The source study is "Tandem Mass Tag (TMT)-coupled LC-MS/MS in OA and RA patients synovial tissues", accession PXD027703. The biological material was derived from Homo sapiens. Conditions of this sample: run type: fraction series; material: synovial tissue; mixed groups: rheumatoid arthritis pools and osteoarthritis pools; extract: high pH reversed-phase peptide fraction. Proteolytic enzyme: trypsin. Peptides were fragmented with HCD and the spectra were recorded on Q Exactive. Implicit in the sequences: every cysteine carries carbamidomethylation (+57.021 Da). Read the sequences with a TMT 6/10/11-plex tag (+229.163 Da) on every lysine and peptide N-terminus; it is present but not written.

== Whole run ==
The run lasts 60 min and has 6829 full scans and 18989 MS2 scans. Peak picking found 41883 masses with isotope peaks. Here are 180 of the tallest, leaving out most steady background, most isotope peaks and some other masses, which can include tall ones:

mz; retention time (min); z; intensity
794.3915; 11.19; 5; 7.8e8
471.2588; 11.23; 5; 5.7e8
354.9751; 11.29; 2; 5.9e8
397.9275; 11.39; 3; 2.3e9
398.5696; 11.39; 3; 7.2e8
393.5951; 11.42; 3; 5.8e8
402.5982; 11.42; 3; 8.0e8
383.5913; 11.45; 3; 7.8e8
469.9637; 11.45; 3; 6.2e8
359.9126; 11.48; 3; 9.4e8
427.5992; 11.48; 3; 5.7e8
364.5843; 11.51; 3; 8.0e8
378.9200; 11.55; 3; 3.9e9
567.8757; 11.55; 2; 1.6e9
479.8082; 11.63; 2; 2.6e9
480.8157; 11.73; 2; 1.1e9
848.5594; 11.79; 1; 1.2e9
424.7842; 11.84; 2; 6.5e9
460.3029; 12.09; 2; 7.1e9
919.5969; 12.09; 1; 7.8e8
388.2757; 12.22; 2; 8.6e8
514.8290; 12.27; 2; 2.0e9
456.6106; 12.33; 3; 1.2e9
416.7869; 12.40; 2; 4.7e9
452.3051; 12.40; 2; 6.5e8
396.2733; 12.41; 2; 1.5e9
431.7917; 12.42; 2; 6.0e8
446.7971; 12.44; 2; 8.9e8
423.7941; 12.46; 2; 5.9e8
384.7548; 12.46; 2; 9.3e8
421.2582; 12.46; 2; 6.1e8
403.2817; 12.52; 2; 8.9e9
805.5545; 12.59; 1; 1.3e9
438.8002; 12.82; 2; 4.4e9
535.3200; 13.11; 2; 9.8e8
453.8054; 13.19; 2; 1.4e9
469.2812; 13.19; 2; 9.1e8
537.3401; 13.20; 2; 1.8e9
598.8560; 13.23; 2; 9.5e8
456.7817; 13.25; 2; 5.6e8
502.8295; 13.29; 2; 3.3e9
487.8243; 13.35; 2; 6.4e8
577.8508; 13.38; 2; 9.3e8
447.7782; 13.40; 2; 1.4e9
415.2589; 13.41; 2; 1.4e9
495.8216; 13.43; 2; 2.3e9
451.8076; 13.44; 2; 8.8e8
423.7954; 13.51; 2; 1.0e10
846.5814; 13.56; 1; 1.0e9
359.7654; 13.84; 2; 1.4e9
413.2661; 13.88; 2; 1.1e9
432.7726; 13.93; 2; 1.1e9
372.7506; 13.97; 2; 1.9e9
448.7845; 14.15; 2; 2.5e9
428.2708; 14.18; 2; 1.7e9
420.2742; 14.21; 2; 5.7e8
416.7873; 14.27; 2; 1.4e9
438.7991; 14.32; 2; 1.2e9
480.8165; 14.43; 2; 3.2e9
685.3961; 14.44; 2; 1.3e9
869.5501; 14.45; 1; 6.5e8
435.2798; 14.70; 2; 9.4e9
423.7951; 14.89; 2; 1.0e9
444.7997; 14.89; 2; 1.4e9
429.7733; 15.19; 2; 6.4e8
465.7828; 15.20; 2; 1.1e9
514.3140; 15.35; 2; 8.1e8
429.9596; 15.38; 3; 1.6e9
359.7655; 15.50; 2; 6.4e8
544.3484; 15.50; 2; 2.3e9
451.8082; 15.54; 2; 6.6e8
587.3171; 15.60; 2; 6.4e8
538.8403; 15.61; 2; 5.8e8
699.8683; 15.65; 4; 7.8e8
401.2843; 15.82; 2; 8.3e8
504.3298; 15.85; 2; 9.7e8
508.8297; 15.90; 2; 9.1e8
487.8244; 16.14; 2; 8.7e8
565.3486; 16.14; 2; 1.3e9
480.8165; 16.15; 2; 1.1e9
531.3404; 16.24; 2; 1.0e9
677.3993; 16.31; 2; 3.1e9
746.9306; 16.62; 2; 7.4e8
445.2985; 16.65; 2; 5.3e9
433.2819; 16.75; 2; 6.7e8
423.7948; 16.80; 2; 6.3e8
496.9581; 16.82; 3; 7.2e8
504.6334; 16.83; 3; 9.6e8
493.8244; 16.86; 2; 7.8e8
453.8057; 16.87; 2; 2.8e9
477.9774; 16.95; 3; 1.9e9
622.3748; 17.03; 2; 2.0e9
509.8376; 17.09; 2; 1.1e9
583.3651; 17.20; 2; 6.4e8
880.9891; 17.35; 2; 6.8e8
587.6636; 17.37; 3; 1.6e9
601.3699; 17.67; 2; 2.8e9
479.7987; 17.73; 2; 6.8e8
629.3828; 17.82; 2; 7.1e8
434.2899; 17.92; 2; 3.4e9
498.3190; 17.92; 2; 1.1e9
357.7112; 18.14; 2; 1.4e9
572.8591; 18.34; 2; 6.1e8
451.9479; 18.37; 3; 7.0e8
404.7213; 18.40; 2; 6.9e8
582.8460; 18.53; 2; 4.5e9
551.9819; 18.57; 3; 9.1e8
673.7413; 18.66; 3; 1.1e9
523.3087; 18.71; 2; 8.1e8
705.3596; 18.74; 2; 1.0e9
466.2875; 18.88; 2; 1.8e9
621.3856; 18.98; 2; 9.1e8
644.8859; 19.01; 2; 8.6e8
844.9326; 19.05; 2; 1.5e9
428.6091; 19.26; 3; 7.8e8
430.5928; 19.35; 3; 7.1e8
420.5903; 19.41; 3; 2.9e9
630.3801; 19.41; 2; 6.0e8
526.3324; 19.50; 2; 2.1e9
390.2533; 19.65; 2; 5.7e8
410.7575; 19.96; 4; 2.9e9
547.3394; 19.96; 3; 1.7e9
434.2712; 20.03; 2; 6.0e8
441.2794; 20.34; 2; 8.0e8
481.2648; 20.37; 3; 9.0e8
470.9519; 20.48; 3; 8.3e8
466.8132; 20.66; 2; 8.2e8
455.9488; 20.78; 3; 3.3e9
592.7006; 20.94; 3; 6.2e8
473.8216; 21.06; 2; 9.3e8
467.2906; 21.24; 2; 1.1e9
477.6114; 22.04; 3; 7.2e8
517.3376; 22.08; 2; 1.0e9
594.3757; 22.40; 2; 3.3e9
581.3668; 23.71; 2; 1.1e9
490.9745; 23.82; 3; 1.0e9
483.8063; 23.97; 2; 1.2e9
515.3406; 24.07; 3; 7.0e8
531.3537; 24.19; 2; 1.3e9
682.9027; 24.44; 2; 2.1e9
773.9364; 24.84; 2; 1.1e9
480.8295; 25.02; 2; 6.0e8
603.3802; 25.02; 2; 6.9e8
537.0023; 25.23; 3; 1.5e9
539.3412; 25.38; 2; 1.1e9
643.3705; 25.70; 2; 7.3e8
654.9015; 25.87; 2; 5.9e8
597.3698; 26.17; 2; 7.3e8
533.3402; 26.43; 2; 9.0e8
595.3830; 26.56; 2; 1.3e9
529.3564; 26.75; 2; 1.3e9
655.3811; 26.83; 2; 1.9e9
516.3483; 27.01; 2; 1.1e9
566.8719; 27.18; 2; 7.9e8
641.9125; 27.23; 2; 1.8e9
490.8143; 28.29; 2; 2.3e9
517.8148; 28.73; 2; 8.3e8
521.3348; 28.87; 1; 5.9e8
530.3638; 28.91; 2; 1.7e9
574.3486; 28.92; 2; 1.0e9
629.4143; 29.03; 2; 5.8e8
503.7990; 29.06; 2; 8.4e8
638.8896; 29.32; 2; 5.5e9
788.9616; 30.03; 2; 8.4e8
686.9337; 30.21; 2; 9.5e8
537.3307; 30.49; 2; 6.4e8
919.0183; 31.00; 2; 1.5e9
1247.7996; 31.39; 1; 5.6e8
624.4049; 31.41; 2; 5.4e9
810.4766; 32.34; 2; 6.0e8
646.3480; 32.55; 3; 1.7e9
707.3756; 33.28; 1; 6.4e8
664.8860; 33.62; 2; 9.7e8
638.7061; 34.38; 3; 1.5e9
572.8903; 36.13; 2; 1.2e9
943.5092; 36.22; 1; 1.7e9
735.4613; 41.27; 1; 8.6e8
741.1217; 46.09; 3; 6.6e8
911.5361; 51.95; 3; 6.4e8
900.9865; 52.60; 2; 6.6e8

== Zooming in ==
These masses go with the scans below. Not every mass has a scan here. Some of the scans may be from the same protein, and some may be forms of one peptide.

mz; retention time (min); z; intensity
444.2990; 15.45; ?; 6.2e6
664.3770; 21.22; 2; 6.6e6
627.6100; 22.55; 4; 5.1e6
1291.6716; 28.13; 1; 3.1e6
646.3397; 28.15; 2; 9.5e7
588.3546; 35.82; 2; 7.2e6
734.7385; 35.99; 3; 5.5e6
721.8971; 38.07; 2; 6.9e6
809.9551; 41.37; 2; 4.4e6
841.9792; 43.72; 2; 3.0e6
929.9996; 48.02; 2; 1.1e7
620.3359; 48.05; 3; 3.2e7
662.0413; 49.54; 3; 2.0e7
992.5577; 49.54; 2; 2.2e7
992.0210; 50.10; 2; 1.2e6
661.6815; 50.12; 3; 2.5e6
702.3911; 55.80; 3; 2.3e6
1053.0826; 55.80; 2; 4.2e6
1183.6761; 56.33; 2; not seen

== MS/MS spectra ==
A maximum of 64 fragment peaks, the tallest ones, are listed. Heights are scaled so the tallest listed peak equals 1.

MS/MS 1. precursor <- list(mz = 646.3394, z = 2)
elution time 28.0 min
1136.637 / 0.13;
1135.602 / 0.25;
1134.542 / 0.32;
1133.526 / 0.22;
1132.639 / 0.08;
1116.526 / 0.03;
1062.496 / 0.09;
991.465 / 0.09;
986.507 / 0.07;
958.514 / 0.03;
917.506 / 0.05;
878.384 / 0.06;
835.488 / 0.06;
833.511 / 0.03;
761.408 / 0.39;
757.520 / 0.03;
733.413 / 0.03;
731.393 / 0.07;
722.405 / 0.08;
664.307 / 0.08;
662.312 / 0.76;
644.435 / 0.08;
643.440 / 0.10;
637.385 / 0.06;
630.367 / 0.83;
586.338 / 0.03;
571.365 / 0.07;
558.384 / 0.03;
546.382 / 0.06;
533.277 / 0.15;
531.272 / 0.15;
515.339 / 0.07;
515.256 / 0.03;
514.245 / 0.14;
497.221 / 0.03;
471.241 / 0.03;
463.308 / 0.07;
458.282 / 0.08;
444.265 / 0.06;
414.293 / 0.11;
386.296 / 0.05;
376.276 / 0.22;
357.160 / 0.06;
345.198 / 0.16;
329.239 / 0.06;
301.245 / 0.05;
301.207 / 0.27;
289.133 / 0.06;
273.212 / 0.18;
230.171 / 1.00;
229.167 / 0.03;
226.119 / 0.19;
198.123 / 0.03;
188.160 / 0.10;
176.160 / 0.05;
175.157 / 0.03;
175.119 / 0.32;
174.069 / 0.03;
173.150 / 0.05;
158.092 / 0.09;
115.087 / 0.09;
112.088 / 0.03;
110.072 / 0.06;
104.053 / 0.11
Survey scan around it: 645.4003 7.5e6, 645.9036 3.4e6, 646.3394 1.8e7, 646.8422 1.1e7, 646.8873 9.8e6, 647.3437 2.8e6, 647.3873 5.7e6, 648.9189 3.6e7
Top candidate: ALTDMPQMR
Probability: 99%
From: Fibrinogen alpha chain (FGA, P02671)
Fragment ions:
* 104.053 = Imm-M
* 112.088 = Imm-R-NH3
* 158.092 = y1-NH3
* 175.119 = y1
* 198.123 = internal PQ-CO
* 226.119 = internal PQ
* 230.171 = whole tag
* 273.212 = a1
* 289.133 = y2-NH3
* 301.207 = b1
* 357.160 = internal MPQ
* 386.296 = a2
* 414.293 = b2
* 514.245 = y4-NH3
* 515.339 = b3
* 531.272 = y4
* 630.367 = b4
* 662.312 = y5
* 733.413 = a5
* 761.408 = b5
* 878.384 = y7
* 991.465 = y8

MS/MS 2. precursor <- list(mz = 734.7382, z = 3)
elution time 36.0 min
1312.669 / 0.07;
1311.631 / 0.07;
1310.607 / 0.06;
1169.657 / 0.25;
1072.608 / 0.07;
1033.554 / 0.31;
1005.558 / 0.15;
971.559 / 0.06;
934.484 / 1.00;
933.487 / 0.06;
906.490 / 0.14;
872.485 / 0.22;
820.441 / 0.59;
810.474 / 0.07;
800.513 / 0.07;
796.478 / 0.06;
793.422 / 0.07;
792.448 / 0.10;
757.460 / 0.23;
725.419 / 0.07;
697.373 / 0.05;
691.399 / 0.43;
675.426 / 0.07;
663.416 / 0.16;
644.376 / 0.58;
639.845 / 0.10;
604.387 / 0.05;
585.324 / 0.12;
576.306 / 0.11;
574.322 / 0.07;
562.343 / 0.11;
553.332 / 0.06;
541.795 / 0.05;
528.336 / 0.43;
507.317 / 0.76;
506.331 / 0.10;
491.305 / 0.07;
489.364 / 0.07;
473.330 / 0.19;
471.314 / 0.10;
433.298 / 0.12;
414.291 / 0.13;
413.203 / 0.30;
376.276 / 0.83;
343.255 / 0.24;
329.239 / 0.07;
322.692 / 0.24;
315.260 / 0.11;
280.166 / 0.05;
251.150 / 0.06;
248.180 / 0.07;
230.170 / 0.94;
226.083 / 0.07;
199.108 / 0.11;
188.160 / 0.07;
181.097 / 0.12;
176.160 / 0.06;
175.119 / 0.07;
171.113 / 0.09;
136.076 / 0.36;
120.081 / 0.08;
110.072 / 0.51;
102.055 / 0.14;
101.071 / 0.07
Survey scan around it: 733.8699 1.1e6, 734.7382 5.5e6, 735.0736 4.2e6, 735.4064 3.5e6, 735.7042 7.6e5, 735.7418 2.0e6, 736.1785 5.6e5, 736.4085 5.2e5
Top candidate: LAGGYENVPTVDIHMK
Probability: 99%
From: Multifunctional procollagen lysine hydroxylase and glycosyltransferase LH3 (PLOD3, O60568)
Fragment ions:
* 102.055 = Imm-E
* 110.072 = Imm-H
* 136.076 = Imm-Y
* 171.113 = internal PT-CO
* 181.097 = internal PT-H2O
* 199.108 = internal PT
* 230.170 = whole tag
* 251.150 = internal IH
* 315.260 = a1
* 322.692 = y3²⁺
* 343.255 = b1
* 376.276 = y1
* 413.203 = internal PTVD
* 414.291 = b2
* 471.314 = b3
* 507.317 = y2
* 528.336 = b4
* 644.376 = y3
* 691.399 = b5
* 757.460 = y4
* 792.448 = a6
* 820.441 = b6
* 872.485 = y5
* 906.490 = a7
* 934.484 = b7
* 971.559 = y6
* 1005.558 = a8
* 1033.554 = b8
* 1072.608 = y7
* 1169.657 = y8

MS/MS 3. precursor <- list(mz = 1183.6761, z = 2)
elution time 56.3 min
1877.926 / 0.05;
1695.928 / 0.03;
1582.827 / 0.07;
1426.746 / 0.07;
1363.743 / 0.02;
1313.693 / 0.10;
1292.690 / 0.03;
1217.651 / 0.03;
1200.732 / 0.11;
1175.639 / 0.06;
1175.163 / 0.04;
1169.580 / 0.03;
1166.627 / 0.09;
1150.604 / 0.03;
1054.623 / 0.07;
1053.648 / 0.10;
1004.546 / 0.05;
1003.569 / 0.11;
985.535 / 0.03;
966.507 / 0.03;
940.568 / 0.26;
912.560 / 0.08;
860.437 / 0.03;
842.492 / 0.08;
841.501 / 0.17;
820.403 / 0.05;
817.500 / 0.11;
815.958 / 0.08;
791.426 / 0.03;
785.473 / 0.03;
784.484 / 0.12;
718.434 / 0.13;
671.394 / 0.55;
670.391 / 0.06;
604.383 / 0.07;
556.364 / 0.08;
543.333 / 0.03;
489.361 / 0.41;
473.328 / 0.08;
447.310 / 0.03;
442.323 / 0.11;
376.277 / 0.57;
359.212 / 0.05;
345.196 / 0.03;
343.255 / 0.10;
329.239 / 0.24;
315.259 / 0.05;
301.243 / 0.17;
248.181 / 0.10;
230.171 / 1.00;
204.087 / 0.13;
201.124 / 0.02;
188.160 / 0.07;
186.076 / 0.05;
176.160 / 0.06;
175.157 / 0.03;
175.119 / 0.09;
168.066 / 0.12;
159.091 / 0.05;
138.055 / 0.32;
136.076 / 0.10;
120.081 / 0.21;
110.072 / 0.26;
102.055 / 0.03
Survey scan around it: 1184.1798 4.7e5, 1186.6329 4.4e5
Top candidate: VLNDIGVIFYGEVNDIK
Probability: 99%
From: Coagulation factor XIII A chain (F13A1, P00488)
Fragment ions:
* 102.055 = Imm-E
* 120.081 = Imm-F
* 136.076 = Imm-Y
* 230.171 = whole tag
* 301.243 = a1
* 329.239 = b1
* 376.277 = y1
* 442.323 = b2
* 489.361 = y2
* 556.364 = b3
* 604.383 = y3
* 671.394 = b4
* 718.434 = y4
* 784.484 = b5
* 817.500 = y5
* 841.501 = b6
* 940.568 = b7
* 1003.569 = y7
* 1053.648 = b8
* 1166.627 = y8
* 1175.163 = parent-NH3²⁺
* 1200.732 = b9
* 1313.693 = y9

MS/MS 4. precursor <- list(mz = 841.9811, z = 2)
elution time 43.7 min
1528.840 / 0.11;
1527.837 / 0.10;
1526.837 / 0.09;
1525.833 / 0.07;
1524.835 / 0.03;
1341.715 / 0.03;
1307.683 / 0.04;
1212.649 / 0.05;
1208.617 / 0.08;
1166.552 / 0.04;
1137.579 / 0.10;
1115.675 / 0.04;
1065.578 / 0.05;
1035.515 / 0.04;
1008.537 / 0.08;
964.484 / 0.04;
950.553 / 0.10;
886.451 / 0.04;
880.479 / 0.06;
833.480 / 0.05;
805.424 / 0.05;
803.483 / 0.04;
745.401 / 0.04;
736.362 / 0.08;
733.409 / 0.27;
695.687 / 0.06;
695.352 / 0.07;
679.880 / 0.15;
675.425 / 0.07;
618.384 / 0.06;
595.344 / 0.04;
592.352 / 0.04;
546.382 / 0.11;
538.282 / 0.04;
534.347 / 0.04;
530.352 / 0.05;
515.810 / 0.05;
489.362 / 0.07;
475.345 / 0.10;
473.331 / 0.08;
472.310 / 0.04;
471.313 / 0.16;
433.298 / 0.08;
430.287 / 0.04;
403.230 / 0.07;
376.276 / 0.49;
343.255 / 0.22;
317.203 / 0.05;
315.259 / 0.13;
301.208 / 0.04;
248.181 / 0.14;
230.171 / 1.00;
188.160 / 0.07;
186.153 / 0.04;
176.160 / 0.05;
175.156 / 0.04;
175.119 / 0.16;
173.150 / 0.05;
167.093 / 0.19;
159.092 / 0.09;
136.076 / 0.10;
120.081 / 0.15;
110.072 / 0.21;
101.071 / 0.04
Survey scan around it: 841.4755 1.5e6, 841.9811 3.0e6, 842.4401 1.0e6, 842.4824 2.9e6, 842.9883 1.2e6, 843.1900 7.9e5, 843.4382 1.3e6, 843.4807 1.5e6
Top candidate: LQFDFQEAVK
Probability: 99%
From: Mesenteric estrogen-dependent adipogenesis protein (MEDAG, Q5VYS4)
Fragment ions:
* 101.071 = Imm-Q
* 120.081 = Imm-F
* 230.171 = whole tag
* 315.259 = a1
* 343.255 = b1
* 376.276 = y1
* 471.313 = b2
* 475.345 = y2
* 546.382 = y3
* 618.384 = b3
* 675.425 = y4
* 733.409 = b4
* 803.483 = y5
* 880.479 = b5
* 950.553 = y6
* 1008.537 = b6
* 1065.578 = y7
* 1137.579 = b7
* 1208.617 = b8
* 1212.649 = y8
* 1307.683 = b9

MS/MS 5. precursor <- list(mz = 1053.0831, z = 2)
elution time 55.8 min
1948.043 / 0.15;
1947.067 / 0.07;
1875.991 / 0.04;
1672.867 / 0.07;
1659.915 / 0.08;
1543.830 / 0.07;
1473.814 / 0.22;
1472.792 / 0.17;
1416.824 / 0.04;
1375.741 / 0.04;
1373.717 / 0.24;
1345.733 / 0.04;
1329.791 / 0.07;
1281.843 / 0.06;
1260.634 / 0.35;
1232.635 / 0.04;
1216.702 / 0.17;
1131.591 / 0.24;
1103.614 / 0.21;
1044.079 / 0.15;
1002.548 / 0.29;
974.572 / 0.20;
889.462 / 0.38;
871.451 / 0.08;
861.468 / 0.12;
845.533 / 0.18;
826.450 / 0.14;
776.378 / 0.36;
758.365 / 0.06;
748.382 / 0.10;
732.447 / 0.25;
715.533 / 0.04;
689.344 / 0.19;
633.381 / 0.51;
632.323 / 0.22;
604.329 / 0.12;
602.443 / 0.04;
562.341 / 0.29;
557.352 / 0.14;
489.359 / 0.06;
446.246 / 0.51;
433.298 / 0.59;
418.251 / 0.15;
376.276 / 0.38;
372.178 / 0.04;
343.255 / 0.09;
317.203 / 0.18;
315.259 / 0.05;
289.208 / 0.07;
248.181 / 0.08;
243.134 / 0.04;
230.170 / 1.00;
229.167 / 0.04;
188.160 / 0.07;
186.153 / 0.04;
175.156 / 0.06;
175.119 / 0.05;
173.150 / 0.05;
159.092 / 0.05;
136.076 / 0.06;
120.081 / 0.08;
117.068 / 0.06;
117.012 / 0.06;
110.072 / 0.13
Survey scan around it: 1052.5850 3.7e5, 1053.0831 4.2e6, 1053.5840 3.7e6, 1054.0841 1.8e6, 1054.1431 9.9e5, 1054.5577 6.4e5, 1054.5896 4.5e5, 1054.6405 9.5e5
Top candidate: SEWGSLLEELVAEGK
Probability: 99%
From: ATP-dependent 6-phosphofructokinase, liver type (PFKL, P17858)
Fragment ions:
* 159.092 = Imm-W
* 230.170 = whole tag
* 243.134 = internal LE
* 289.208 = a1
* 317.203 = b1
* 372.178 = internal LEE
* 376.276 = y1
* 418.251 = a2
* 433.298 = y2
* 446.246 = b2
* 562.341 = y3
* 604.329 = a3
* 632.323 = b3
* 633.381 = y4
* 689.344 = b4
* 732.447 = y5
* 748.382 = a5
* 758.365 = b5-H2O
* 776.378 = b5
* 845.533 = y6
* 861.468 = a6
* 871.451 = b6-H2O
* 889.462 = b6
* 974.572 = y7
* 1002.548 = b7
* 1044.079 = parent-H2O²⁺
* 1103.614 = y8
* 1131.591 = b8
* 1216.702 = y9
* 1232.635 = a9
* 1260.634 = b9
* 1329.791 = y10
* 1373.717 = b10
* 1416.824 = y11
* 1472.792 = b11
* 1543.830 = b12
* 1659.915 = y13
* 1672.867 = b13

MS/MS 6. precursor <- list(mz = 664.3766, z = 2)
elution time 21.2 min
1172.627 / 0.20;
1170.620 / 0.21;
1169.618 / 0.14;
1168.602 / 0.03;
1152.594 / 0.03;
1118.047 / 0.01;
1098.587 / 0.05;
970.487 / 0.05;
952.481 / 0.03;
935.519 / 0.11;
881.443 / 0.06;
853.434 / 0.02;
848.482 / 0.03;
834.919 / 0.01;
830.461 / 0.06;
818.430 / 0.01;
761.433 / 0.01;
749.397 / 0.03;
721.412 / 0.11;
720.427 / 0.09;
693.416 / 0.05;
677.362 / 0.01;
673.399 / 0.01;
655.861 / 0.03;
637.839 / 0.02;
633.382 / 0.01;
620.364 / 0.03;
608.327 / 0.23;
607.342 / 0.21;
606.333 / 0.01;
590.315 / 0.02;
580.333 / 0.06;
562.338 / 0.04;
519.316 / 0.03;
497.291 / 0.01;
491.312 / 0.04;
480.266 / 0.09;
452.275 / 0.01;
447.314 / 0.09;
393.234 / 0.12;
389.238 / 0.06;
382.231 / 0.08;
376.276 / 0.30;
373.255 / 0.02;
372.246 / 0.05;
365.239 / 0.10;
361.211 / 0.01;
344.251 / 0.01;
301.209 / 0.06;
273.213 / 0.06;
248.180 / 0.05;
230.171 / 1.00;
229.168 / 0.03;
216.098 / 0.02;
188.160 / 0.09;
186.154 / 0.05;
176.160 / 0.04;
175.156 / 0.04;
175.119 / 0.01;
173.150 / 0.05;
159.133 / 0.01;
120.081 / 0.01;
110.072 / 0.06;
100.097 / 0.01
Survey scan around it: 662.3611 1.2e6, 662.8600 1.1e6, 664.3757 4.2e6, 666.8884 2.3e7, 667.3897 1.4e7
Top candidate: YSQICAK
Probability: 99%
From: ATP synthase subunit epsilon-like protein, mitochondrial (ATP5F1EP2, Q5VTU8) (or a close relative)
Fragment ions:
* 230.171 = whole tag
* 365.239 = a1
* 376.276 = y1
* 393.234 = b1
* 447.314 = y2
* 452.275 = a2
* 480.266 = b2
* 580.333 = a3
* 590.315 = b3-H2O
* 607.342 = y3
* 608.327 = b3
* 655.861 = parent-NH3²⁺
* 693.416 = a4
* 720.427 = y4
* 721.412 = b4
* 848.482 = y5
* 881.443 = b5
* 935.519 = y6
* 952.481 = b6

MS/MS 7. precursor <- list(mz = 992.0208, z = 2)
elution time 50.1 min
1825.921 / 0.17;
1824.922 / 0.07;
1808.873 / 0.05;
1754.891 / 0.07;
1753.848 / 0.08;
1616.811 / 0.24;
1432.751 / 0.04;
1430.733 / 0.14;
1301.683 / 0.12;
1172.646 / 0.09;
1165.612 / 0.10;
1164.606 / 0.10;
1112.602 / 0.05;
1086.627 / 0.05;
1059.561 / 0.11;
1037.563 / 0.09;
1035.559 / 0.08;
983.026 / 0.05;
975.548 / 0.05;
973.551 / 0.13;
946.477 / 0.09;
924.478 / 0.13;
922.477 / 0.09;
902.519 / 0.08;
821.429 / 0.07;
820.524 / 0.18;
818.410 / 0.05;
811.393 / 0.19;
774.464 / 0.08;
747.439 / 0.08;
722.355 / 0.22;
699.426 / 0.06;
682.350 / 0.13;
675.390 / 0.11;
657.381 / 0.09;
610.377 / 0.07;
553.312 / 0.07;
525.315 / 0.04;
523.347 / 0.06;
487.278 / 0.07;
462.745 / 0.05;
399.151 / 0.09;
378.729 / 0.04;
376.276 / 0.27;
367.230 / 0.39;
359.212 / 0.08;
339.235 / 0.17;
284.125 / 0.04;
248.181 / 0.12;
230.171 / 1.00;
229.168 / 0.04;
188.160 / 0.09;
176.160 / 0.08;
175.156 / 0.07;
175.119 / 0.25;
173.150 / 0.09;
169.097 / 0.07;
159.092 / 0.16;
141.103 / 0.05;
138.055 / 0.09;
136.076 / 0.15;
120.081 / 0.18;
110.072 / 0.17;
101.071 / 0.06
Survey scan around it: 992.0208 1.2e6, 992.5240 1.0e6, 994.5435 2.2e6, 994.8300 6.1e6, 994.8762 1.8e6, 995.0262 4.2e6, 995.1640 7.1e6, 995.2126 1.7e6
Top candidate: HWEEILQQSLWER
Probability: 99%
From: Dynamin-like GTPase OPA1, mitochondrial (OPA1, O60313)
Fragment ions:
* 101.071 = Imm-Q
* 110.072 = Imm-H
* 159.092 = Imm-W
* 175.119 = y1
* 230.171 = whole tag
* 339.235 = a1
* 367.230 = b1
* 525.315 = a2
* 553.312 = b2
* 682.350 = b3
* 811.393 = b4
* 818.410 = y6
* 924.478 = b5
* 946.477 = y7
* 983.026 = parent-H2O²⁺
* 1037.563 = b6
* 1059.561 = y8
* 1165.612 = b7
* 1172.646 = y9
* 1301.683 = y10
* 1430.733 = y11
* 1616.811 = y12

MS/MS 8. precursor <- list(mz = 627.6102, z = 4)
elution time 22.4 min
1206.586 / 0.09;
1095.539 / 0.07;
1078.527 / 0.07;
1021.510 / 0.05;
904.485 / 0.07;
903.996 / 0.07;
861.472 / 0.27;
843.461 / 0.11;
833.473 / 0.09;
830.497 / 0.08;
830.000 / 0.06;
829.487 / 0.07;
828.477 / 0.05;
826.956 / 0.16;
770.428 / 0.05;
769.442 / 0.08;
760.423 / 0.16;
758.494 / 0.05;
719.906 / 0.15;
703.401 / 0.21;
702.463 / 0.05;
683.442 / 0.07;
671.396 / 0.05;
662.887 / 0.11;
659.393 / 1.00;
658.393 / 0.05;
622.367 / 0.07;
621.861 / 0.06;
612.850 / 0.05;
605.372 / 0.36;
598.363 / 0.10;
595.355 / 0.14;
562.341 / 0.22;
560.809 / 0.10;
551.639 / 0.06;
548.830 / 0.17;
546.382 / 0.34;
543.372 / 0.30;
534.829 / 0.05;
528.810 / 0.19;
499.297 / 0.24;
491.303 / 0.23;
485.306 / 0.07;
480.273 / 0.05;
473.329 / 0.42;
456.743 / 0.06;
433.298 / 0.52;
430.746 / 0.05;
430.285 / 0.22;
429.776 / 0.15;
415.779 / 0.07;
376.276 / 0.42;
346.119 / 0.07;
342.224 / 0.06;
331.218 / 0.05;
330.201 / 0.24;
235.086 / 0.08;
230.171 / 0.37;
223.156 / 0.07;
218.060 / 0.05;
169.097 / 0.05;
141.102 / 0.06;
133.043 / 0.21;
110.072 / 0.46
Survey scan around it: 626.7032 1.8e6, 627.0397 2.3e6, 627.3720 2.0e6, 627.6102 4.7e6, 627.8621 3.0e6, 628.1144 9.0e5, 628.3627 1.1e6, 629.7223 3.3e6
Top candidate: KDGTHVVENVDATHIGK
Probability: 99%
From: Coagulation factor XIII A chain (F13A1, P00488)
Fragment ions:
* 110.072 = Imm-H
* 230.171 = whole tag
* 342.224 = y4²⁺
* 376.276 = y1
* 433.298 = y2
* 480.273 = b9³⁺
* 499.297 = b5²⁺
* 546.382 = y3
* 548.830 = b6²⁺
* 551.639 = b11³⁺
* 598.363 = b7²⁺
* 662.887 = b8²⁺
* 683.442 = y4
* 702.463 = b2
* 719.906 = b9²⁺
* 769.442 = b10²⁺
* 826.956 = b11²⁺
* 903.996 = b13-H2O²⁺
* 904.485 = b13-NH3²⁺

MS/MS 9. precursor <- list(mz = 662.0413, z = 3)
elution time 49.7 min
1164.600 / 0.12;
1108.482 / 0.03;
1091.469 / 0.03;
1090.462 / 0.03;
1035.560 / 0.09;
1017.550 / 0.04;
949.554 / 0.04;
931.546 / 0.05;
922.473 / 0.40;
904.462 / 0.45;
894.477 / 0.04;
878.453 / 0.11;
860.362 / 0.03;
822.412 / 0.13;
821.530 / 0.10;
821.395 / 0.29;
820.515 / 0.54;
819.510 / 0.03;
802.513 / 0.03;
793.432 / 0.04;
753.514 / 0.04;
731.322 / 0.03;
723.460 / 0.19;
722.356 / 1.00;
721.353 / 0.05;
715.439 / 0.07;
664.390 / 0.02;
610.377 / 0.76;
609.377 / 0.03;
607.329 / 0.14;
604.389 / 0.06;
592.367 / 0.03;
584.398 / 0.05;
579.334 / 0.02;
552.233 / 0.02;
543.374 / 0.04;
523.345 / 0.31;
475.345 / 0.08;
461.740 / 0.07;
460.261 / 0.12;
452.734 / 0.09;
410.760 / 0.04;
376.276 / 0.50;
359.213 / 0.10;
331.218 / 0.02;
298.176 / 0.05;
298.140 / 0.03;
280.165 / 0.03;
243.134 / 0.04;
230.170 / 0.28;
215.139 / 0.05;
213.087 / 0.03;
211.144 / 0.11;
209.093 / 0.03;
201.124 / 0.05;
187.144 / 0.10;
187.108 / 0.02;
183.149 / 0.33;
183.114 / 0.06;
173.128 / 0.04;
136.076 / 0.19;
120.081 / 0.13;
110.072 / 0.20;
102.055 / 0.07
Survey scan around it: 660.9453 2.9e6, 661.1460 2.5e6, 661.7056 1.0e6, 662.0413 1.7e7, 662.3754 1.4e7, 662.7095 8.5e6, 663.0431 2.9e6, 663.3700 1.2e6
Top candidate: ETFDVTLEPLSFK
Probability: 99%
From: Coagulation factor XIII A chain (F13A1, P00488)
Fragment ions:
* 102.055 = Imm-E
* 120.081 = Imm-F
* 173.128 = internal VT-CO
* 183.114 = internal VT-H2O
* 183.149 = internal PL-CO
* 187.144 = internal TL-CO
* 201.124 = internal VT
* 211.144 = internal PL
* 215.139 = internal TL
* 230.170 = whole tag
* 243.134 = internal LE
* 280.165 = internal PLS-H2O
* 298.176 = internal PLS
* 331.218 = a1
* 359.213 = b1
* 376.276 = y1
* 410.760 = y5²⁺
* 460.261 = b2
* 523.345 = y2
* 579.334 = a3
* 592.367 = y3-H2O
* 607.329 = b3
* 610.377 = y3
* 722.356 = b4
* 723.460 = y4
* 820.515 = y5
* 894.477 = a6
* 904.462 = b6-H2O
* 922.473 = b6
* 931.546 = y6-H2O
* 949.554 = y6
* 1017.550 = b7-H2O
* 1035.560 = b7
* 1164.600 = b8

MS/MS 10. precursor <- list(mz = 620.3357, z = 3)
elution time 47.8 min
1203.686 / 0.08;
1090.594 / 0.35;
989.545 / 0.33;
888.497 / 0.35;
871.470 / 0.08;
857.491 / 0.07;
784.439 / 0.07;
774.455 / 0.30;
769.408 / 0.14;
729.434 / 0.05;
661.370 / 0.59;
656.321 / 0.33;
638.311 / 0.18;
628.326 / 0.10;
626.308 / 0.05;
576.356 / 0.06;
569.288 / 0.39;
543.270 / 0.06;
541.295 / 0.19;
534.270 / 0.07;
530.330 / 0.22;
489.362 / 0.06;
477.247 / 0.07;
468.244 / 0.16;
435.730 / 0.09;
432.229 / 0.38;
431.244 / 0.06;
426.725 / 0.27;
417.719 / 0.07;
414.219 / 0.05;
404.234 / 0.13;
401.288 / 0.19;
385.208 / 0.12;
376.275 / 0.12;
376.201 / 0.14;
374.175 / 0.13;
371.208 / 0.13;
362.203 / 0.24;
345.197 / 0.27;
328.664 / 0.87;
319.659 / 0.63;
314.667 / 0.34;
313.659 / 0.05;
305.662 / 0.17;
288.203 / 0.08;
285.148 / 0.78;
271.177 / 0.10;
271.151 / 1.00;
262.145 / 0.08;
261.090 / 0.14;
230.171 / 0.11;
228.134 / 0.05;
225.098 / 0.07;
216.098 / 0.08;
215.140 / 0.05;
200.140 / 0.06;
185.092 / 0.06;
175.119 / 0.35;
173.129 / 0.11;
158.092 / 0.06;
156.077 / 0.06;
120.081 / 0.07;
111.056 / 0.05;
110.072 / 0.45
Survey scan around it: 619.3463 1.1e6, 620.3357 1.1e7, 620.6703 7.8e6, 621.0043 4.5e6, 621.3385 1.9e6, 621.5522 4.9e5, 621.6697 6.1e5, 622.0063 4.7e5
Top candidate: DSHSLTTNIMEILR
Probability: 99%
From: Fibrinogen alpha chain (FGA, P02671)
Fragment ions:
* 110.072 = Imm-H
* 158.092 = y1-NH3
* 175.119 = y1
* 200.140 = internal NI-CO
* 215.140 = internal LT
* 216.098 = internal TN
* 225.098 = internal SH
* 228.134 = internal NI
* 230.171 = whole tag
* 261.090 = internal ME
* 271.177 = y2-NH3
* 285.148 = b3²⁺
* 288.203 = y2
* 319.659 = b4-H2O²⁺
* 328.664 = b4²⁺
* 345.197 = b1
* 374.175 = internal IME
* 376.201 = b5-H2O²⁺
* 385.208 = b5²⁺
* 401.288 = y3
* 404.234 = a2
* 414.219 = b2-H2O
* 426.725 = b6-H2O²⁺
* 432.229 = b2
* 435.730 = b6²⁺
* 477.247 = b7-H2O²⁺
* 530.330 = y4
* 534.270 = b8-H2O²⁺
* 541.295 = a3
* 543.270 = b8²⁺
* 569.288 = b3
* 628.326 = a4
* 638.311 = b4-H2O
* 656.321 = b4
* 661.370 = y5
* 769.408 = b5
* 774.455 = y6
* 871.470 = y7-NH3
* 888.497 = y7
* 989.545 = y8
* 1090.594 = y9
* 1203.686 = y10

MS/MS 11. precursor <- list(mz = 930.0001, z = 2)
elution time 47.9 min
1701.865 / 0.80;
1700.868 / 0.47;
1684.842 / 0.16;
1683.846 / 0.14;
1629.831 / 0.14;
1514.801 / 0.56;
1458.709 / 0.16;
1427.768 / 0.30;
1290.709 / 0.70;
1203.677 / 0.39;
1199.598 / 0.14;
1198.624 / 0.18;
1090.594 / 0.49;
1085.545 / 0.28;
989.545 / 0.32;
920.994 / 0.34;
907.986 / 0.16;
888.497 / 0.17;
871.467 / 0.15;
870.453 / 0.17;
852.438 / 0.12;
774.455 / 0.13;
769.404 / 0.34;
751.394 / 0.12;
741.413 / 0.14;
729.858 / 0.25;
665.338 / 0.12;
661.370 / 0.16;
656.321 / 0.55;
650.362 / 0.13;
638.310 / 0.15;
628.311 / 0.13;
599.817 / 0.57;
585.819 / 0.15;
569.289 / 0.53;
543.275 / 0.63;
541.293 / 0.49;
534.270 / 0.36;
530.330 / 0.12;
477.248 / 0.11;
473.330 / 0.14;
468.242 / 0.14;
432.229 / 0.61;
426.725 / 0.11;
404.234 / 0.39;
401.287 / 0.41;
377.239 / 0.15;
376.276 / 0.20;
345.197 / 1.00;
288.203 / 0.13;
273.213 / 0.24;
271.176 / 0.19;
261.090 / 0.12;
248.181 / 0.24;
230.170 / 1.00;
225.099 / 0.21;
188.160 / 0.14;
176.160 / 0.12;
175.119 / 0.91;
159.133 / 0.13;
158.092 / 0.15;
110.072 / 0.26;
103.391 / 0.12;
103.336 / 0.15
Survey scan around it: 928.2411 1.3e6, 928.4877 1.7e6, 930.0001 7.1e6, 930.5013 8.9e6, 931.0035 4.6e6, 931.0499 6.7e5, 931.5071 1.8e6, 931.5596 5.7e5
The same neutral mass as scan 10, in a different charge state and at about the same time. Recurring here: that scan's y3, y4, y5, y6, y7, y8, y9 and y10.
Top candidate: DSHSLTTNIMEILR
Probability: 99%
From: Fibrinogen alpha chain (FGA, P02671)
Fragment ions:
* 110.072 = Imm-H
* 158.092 = y1-NH3
* 175.119 = y1
* 225.099 = internal SH
* 230.170 = whole tag
* 261.090 = internal ME
* 271.176 = y2-NH3
* 288.203 = y2
* 345.197 = b1
* 401.287 = y3
* 404.234 = a2
* 432.229 = b2
* 477.248 = b7-H2O²⁺
* 530.330 = y4
* 534.270 = b8-H2O²⁺
* 541.293 = a3
* 543.275 = b8²⁺
* 569.289 = b3
* 599.817 = b9²⁺
* 638.310 = b4-H2O
* 656.321 = b4
* 661.370 = y5
* 665.338 = b10²⁺
* 729.858 = b11²⁺
* 741.413 = a5
* 751.394 = b5-H2O
* 769.404 = b5
* 774.455 = y6
* 852.438 = b6-H2O
* 870.453 = b6
* 871.467 = y7-NH3
* 888.497 = y7
* 920.994 = parent-H2O²⁺
* 989.545 = y8
* 1085.545 = b8
* 1090.594 = y9
* 1198.624 = b9
* 1203.677 = y10
* 1290.709 = y11
* 1427.768 = y12
* 1458.709 = b11
* 1514.801 = y13

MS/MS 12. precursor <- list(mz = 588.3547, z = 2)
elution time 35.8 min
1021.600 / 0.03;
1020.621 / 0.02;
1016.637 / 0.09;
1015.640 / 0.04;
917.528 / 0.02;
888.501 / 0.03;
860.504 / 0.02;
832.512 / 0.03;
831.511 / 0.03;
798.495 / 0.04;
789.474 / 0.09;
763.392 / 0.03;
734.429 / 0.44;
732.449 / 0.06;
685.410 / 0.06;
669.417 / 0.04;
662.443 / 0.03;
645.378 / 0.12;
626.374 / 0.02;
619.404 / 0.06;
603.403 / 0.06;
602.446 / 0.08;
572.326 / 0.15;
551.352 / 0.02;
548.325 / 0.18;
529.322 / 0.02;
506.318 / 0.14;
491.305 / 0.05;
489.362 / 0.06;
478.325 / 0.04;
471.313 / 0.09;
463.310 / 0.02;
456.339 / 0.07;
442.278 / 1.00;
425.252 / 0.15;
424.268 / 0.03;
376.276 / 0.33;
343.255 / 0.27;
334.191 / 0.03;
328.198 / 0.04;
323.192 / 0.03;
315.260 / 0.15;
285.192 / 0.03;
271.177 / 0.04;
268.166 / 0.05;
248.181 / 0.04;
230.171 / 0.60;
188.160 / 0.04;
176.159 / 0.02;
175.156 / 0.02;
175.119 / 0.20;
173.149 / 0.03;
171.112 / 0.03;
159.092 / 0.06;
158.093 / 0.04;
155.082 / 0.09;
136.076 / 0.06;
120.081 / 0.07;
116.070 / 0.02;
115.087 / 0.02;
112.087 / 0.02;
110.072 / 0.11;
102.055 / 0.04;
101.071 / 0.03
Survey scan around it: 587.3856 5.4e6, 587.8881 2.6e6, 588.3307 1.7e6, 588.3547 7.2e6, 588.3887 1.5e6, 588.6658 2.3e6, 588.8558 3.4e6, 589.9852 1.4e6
Top candidate: LYLDPGLR
Probability: 85%
From: Multifunctional procollagen lysine hydroxylase and glycosyltransferase LH3 (PLOD3, O60568)
Fragment ions:
* 112.087 = Imm-R-NH3
* 136.076 = Imm-Y
* 155.082 = internal PG
* 158.093 = y1-NH3
* 171.112 = internal GL
* 175.119 = y1
* 230.171 = whole tag
* 268.166 = internal PGL
* 271.177 = y2-NH3
* 315.260 = a1
* 328.198 = y3-NH3
* 343.255 = b1
* 424.268 = y4-H2O
* 425.252 = y4-NH3
* 442.278 = y4
* 478.325 = a2
* 506.318 = b2
* 619.404 = b3
* 734.429 = b4
* 860.504 = a6
* 888.501 = b6

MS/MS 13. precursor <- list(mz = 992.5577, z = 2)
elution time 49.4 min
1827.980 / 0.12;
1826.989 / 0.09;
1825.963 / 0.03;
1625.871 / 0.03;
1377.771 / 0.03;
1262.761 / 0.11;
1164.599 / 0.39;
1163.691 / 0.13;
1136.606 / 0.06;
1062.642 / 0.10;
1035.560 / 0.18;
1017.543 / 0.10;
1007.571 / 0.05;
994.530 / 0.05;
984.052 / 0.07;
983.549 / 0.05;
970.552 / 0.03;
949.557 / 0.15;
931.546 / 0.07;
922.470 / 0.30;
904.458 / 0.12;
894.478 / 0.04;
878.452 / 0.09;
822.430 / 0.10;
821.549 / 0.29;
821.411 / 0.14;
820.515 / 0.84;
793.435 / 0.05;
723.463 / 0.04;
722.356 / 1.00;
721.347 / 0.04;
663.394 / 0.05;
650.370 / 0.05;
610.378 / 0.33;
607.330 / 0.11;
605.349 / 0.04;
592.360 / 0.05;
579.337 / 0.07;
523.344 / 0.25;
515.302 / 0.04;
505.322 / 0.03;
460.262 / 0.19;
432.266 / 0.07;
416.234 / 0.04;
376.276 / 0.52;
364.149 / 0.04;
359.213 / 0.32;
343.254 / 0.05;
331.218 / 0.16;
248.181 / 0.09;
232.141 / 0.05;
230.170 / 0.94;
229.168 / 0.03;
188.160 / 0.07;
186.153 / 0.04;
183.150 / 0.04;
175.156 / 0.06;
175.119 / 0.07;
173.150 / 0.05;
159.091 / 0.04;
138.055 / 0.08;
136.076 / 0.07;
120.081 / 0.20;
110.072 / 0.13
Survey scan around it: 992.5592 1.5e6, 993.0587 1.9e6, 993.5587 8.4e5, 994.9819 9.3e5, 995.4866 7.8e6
The same neutral mass as scan 9, at another charge and at about the same time. Shared peaks include scan 9's b7, b8, y1, y2, y3, y4, y5 and y6.
Top candidate: ETFDVTLEPLSFK
Probability: 99%
From: Coagulation factor XIII A chain (F13A1, P00488)
Fragment ions:
* 120.081 = Imm-F
* 230.170 = whole tag
* 331.218 = a1
* 359.213 = b1
* 364.149 = internal TFD
* 376.276 = y1
* 432.266 = a2
* 460.262 = b2
* 523.344 = y2
* 579.337 = a3
* 592.360 = y3-H2O
* 607.330 = b3
* 610.378 = y3
* 722.356 = b4
* 723.463 = y4
* 820.515 = y5
* 894.478 = a6
* 904.458 = b6-H2O
* 922.470 = b6
* 931.546 = y6-H2O
* 949.557 = y6
* 983.549 = parent-H2O²⁺
* 984.052 = parent-NH3²⁺
* 1017.543 = b7-H2O
* 1035.560 = b7
* 1062.642 = y7
* 1136.606 = a8
* 1163.691 = y8
* 1164.599 = b8
* 1262.761 = y9

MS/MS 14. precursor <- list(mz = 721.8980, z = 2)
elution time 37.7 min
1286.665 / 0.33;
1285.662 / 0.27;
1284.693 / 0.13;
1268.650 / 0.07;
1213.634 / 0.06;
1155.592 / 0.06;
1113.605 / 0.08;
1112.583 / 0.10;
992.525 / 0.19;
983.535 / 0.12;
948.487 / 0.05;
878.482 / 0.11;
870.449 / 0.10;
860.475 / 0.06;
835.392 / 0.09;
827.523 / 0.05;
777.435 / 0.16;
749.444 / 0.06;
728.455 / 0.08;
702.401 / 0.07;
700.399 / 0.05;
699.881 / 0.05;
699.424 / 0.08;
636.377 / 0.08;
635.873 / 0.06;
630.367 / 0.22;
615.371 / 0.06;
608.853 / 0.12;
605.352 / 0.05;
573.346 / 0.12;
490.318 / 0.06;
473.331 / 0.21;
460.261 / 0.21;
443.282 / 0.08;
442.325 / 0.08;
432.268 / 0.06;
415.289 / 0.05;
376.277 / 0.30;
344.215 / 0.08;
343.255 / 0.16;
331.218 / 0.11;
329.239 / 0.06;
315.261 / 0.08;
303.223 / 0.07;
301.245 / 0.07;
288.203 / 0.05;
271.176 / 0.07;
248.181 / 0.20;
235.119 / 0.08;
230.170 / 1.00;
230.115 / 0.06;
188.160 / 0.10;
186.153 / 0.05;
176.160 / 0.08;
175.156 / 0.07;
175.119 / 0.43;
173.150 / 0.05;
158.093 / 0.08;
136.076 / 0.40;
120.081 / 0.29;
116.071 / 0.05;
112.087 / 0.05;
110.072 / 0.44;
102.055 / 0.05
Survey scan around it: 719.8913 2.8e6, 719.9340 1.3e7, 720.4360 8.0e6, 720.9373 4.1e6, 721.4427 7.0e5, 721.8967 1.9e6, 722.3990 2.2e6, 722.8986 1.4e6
Top candidate: TELGFTNYIR
Probability: 99%
From: Protein disulfide-isomerase A5 (PDIA5, Q14554)
Fragment ions:
* 102.055 = Imm-E
* 112.087 = Imm-R-NH3
* 120.081 = Imm-F
* 136.076 = Imm-Y
* 158.093 = y1-NH3
* 175.119 = y1
* 230.170 = whole tag
* 271.176 = y2-NH3
* 288.203 = y2
* 303.223 = a1
* 331.218 = b1
* 432.268 = a2
* 460.261 = b2
* 573.346 = b3
* 630.367 = b4
* 749.444 = a5
* 777.435 = b5
* 860.475 = b6-H2O
* 870.449 = y7
* 878.482 = b6
* 983.535 = y8
* 992.525 = b7
* 1112.583 = y9
* 1155.592 = b8

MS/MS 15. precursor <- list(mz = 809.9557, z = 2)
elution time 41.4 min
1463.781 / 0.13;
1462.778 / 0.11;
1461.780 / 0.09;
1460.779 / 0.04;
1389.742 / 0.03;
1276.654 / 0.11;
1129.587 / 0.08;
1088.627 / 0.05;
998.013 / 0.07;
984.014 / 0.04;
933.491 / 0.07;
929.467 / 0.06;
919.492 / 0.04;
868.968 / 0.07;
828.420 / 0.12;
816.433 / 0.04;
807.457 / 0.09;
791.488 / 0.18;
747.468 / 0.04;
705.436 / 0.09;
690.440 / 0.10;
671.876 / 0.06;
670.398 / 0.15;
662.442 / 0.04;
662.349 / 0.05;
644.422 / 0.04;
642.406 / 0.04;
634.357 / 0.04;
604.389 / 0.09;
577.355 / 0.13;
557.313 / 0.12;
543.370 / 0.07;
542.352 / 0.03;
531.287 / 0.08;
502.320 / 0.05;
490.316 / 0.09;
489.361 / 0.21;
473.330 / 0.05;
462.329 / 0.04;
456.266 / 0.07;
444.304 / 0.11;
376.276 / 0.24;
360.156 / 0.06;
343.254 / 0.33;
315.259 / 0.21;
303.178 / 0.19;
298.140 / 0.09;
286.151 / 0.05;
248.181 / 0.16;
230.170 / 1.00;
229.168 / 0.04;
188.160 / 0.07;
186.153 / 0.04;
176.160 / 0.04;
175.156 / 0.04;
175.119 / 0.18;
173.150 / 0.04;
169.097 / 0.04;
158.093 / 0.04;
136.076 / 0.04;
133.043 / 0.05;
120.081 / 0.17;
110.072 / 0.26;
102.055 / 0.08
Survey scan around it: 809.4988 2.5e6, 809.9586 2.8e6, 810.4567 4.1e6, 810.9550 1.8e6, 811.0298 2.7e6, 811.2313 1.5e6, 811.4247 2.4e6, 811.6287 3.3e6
Top candidate: LFSLTPAEVEQR
Probability: 99%
From: Sorting nexin-17 (SNX17, Q15036)
Fragment ions:
* 102.055 = Imm-E
* 120.081 = Imm-F
* 158.093 = y1-NH3
* 175.119 = y1
* 230.170 = whole tag
* 286.151 = y2-NH3
* 298.140 = internal PAE
* 303.178 = y2
* 315.259 = a1
* 343.254 = b1
* 462.329 = a2
* 531.287 = y4
* 577.355 = b3
* 662.442 = a4
* 690.440 = b4
* 791.488 = b5
* 828.420 = y7
* 929.467 = y8
* 1088.627 = b8
* 1129.587 = y10
* 1276.654 = y11

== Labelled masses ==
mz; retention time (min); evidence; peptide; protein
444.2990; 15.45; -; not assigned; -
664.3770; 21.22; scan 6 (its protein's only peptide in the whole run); YSQICAK; ATP5F1EP2 (or a close relative) (rests on one peptide)
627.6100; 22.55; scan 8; KDGTHVVENVDATHIGK; F13A1
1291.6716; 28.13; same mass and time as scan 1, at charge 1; ALTDMPQMR; FGA
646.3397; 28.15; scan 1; ALTDMPQMR; FGA
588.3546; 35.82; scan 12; LYLDPGLR; PLOD3
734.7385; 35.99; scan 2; LAGGYENVPTVDIHMK; PLOD3
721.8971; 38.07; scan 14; TELGFTNYIR; PDIA5
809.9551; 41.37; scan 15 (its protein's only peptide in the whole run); LFSLTPAEVEQR; SNX17 (rests on one peptide)
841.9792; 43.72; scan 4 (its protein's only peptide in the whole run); LQFDFQEAVK; MEDAG (rests on one peptide)
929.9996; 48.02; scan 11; DSHSLTTNIMEILR; FGA
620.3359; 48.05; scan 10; DSHSLTTNIMEILR; FGA
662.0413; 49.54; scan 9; ETFDVTLEPLSFK; F13A1
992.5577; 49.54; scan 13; ETFDVTLEPLSFK; F13A1
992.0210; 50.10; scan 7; HWEEILQQSLWER; OPA1
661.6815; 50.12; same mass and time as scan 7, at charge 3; HWEEILQQSLWER; OPA1
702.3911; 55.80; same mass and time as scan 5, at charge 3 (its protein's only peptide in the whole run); SEWGSLLEELVAEGK; PFKL (rests on one peptide)
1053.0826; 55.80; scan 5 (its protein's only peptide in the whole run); SEWGSLLEELVAEGK; PFKL (rests on one peptide)
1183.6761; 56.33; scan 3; VLNDIGVIFYGEVNDIK; F13A1

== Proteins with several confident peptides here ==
- Scans 1, 10 and 11: 2 peptides of Fibrinogen alpha chain (FGA, P02671). These scans cover residues 101-114 and 250-258 of its 866 residues.
- Scans 2 and 12: 2 peptides of Multifunctional procollagen lysine hydroxylase and glycosyltransferase LH3 (PLOD3, O60568). These scans cover residues 198-205 and 600-615 of its 738 residues.
- Scans 3, 8, 9 and 13: 3 peptides of Coagulation factor XIII A chain (F13A1, P00488). These scans cover residues 206-222, 447-463 and 572-584 of its 732 residues.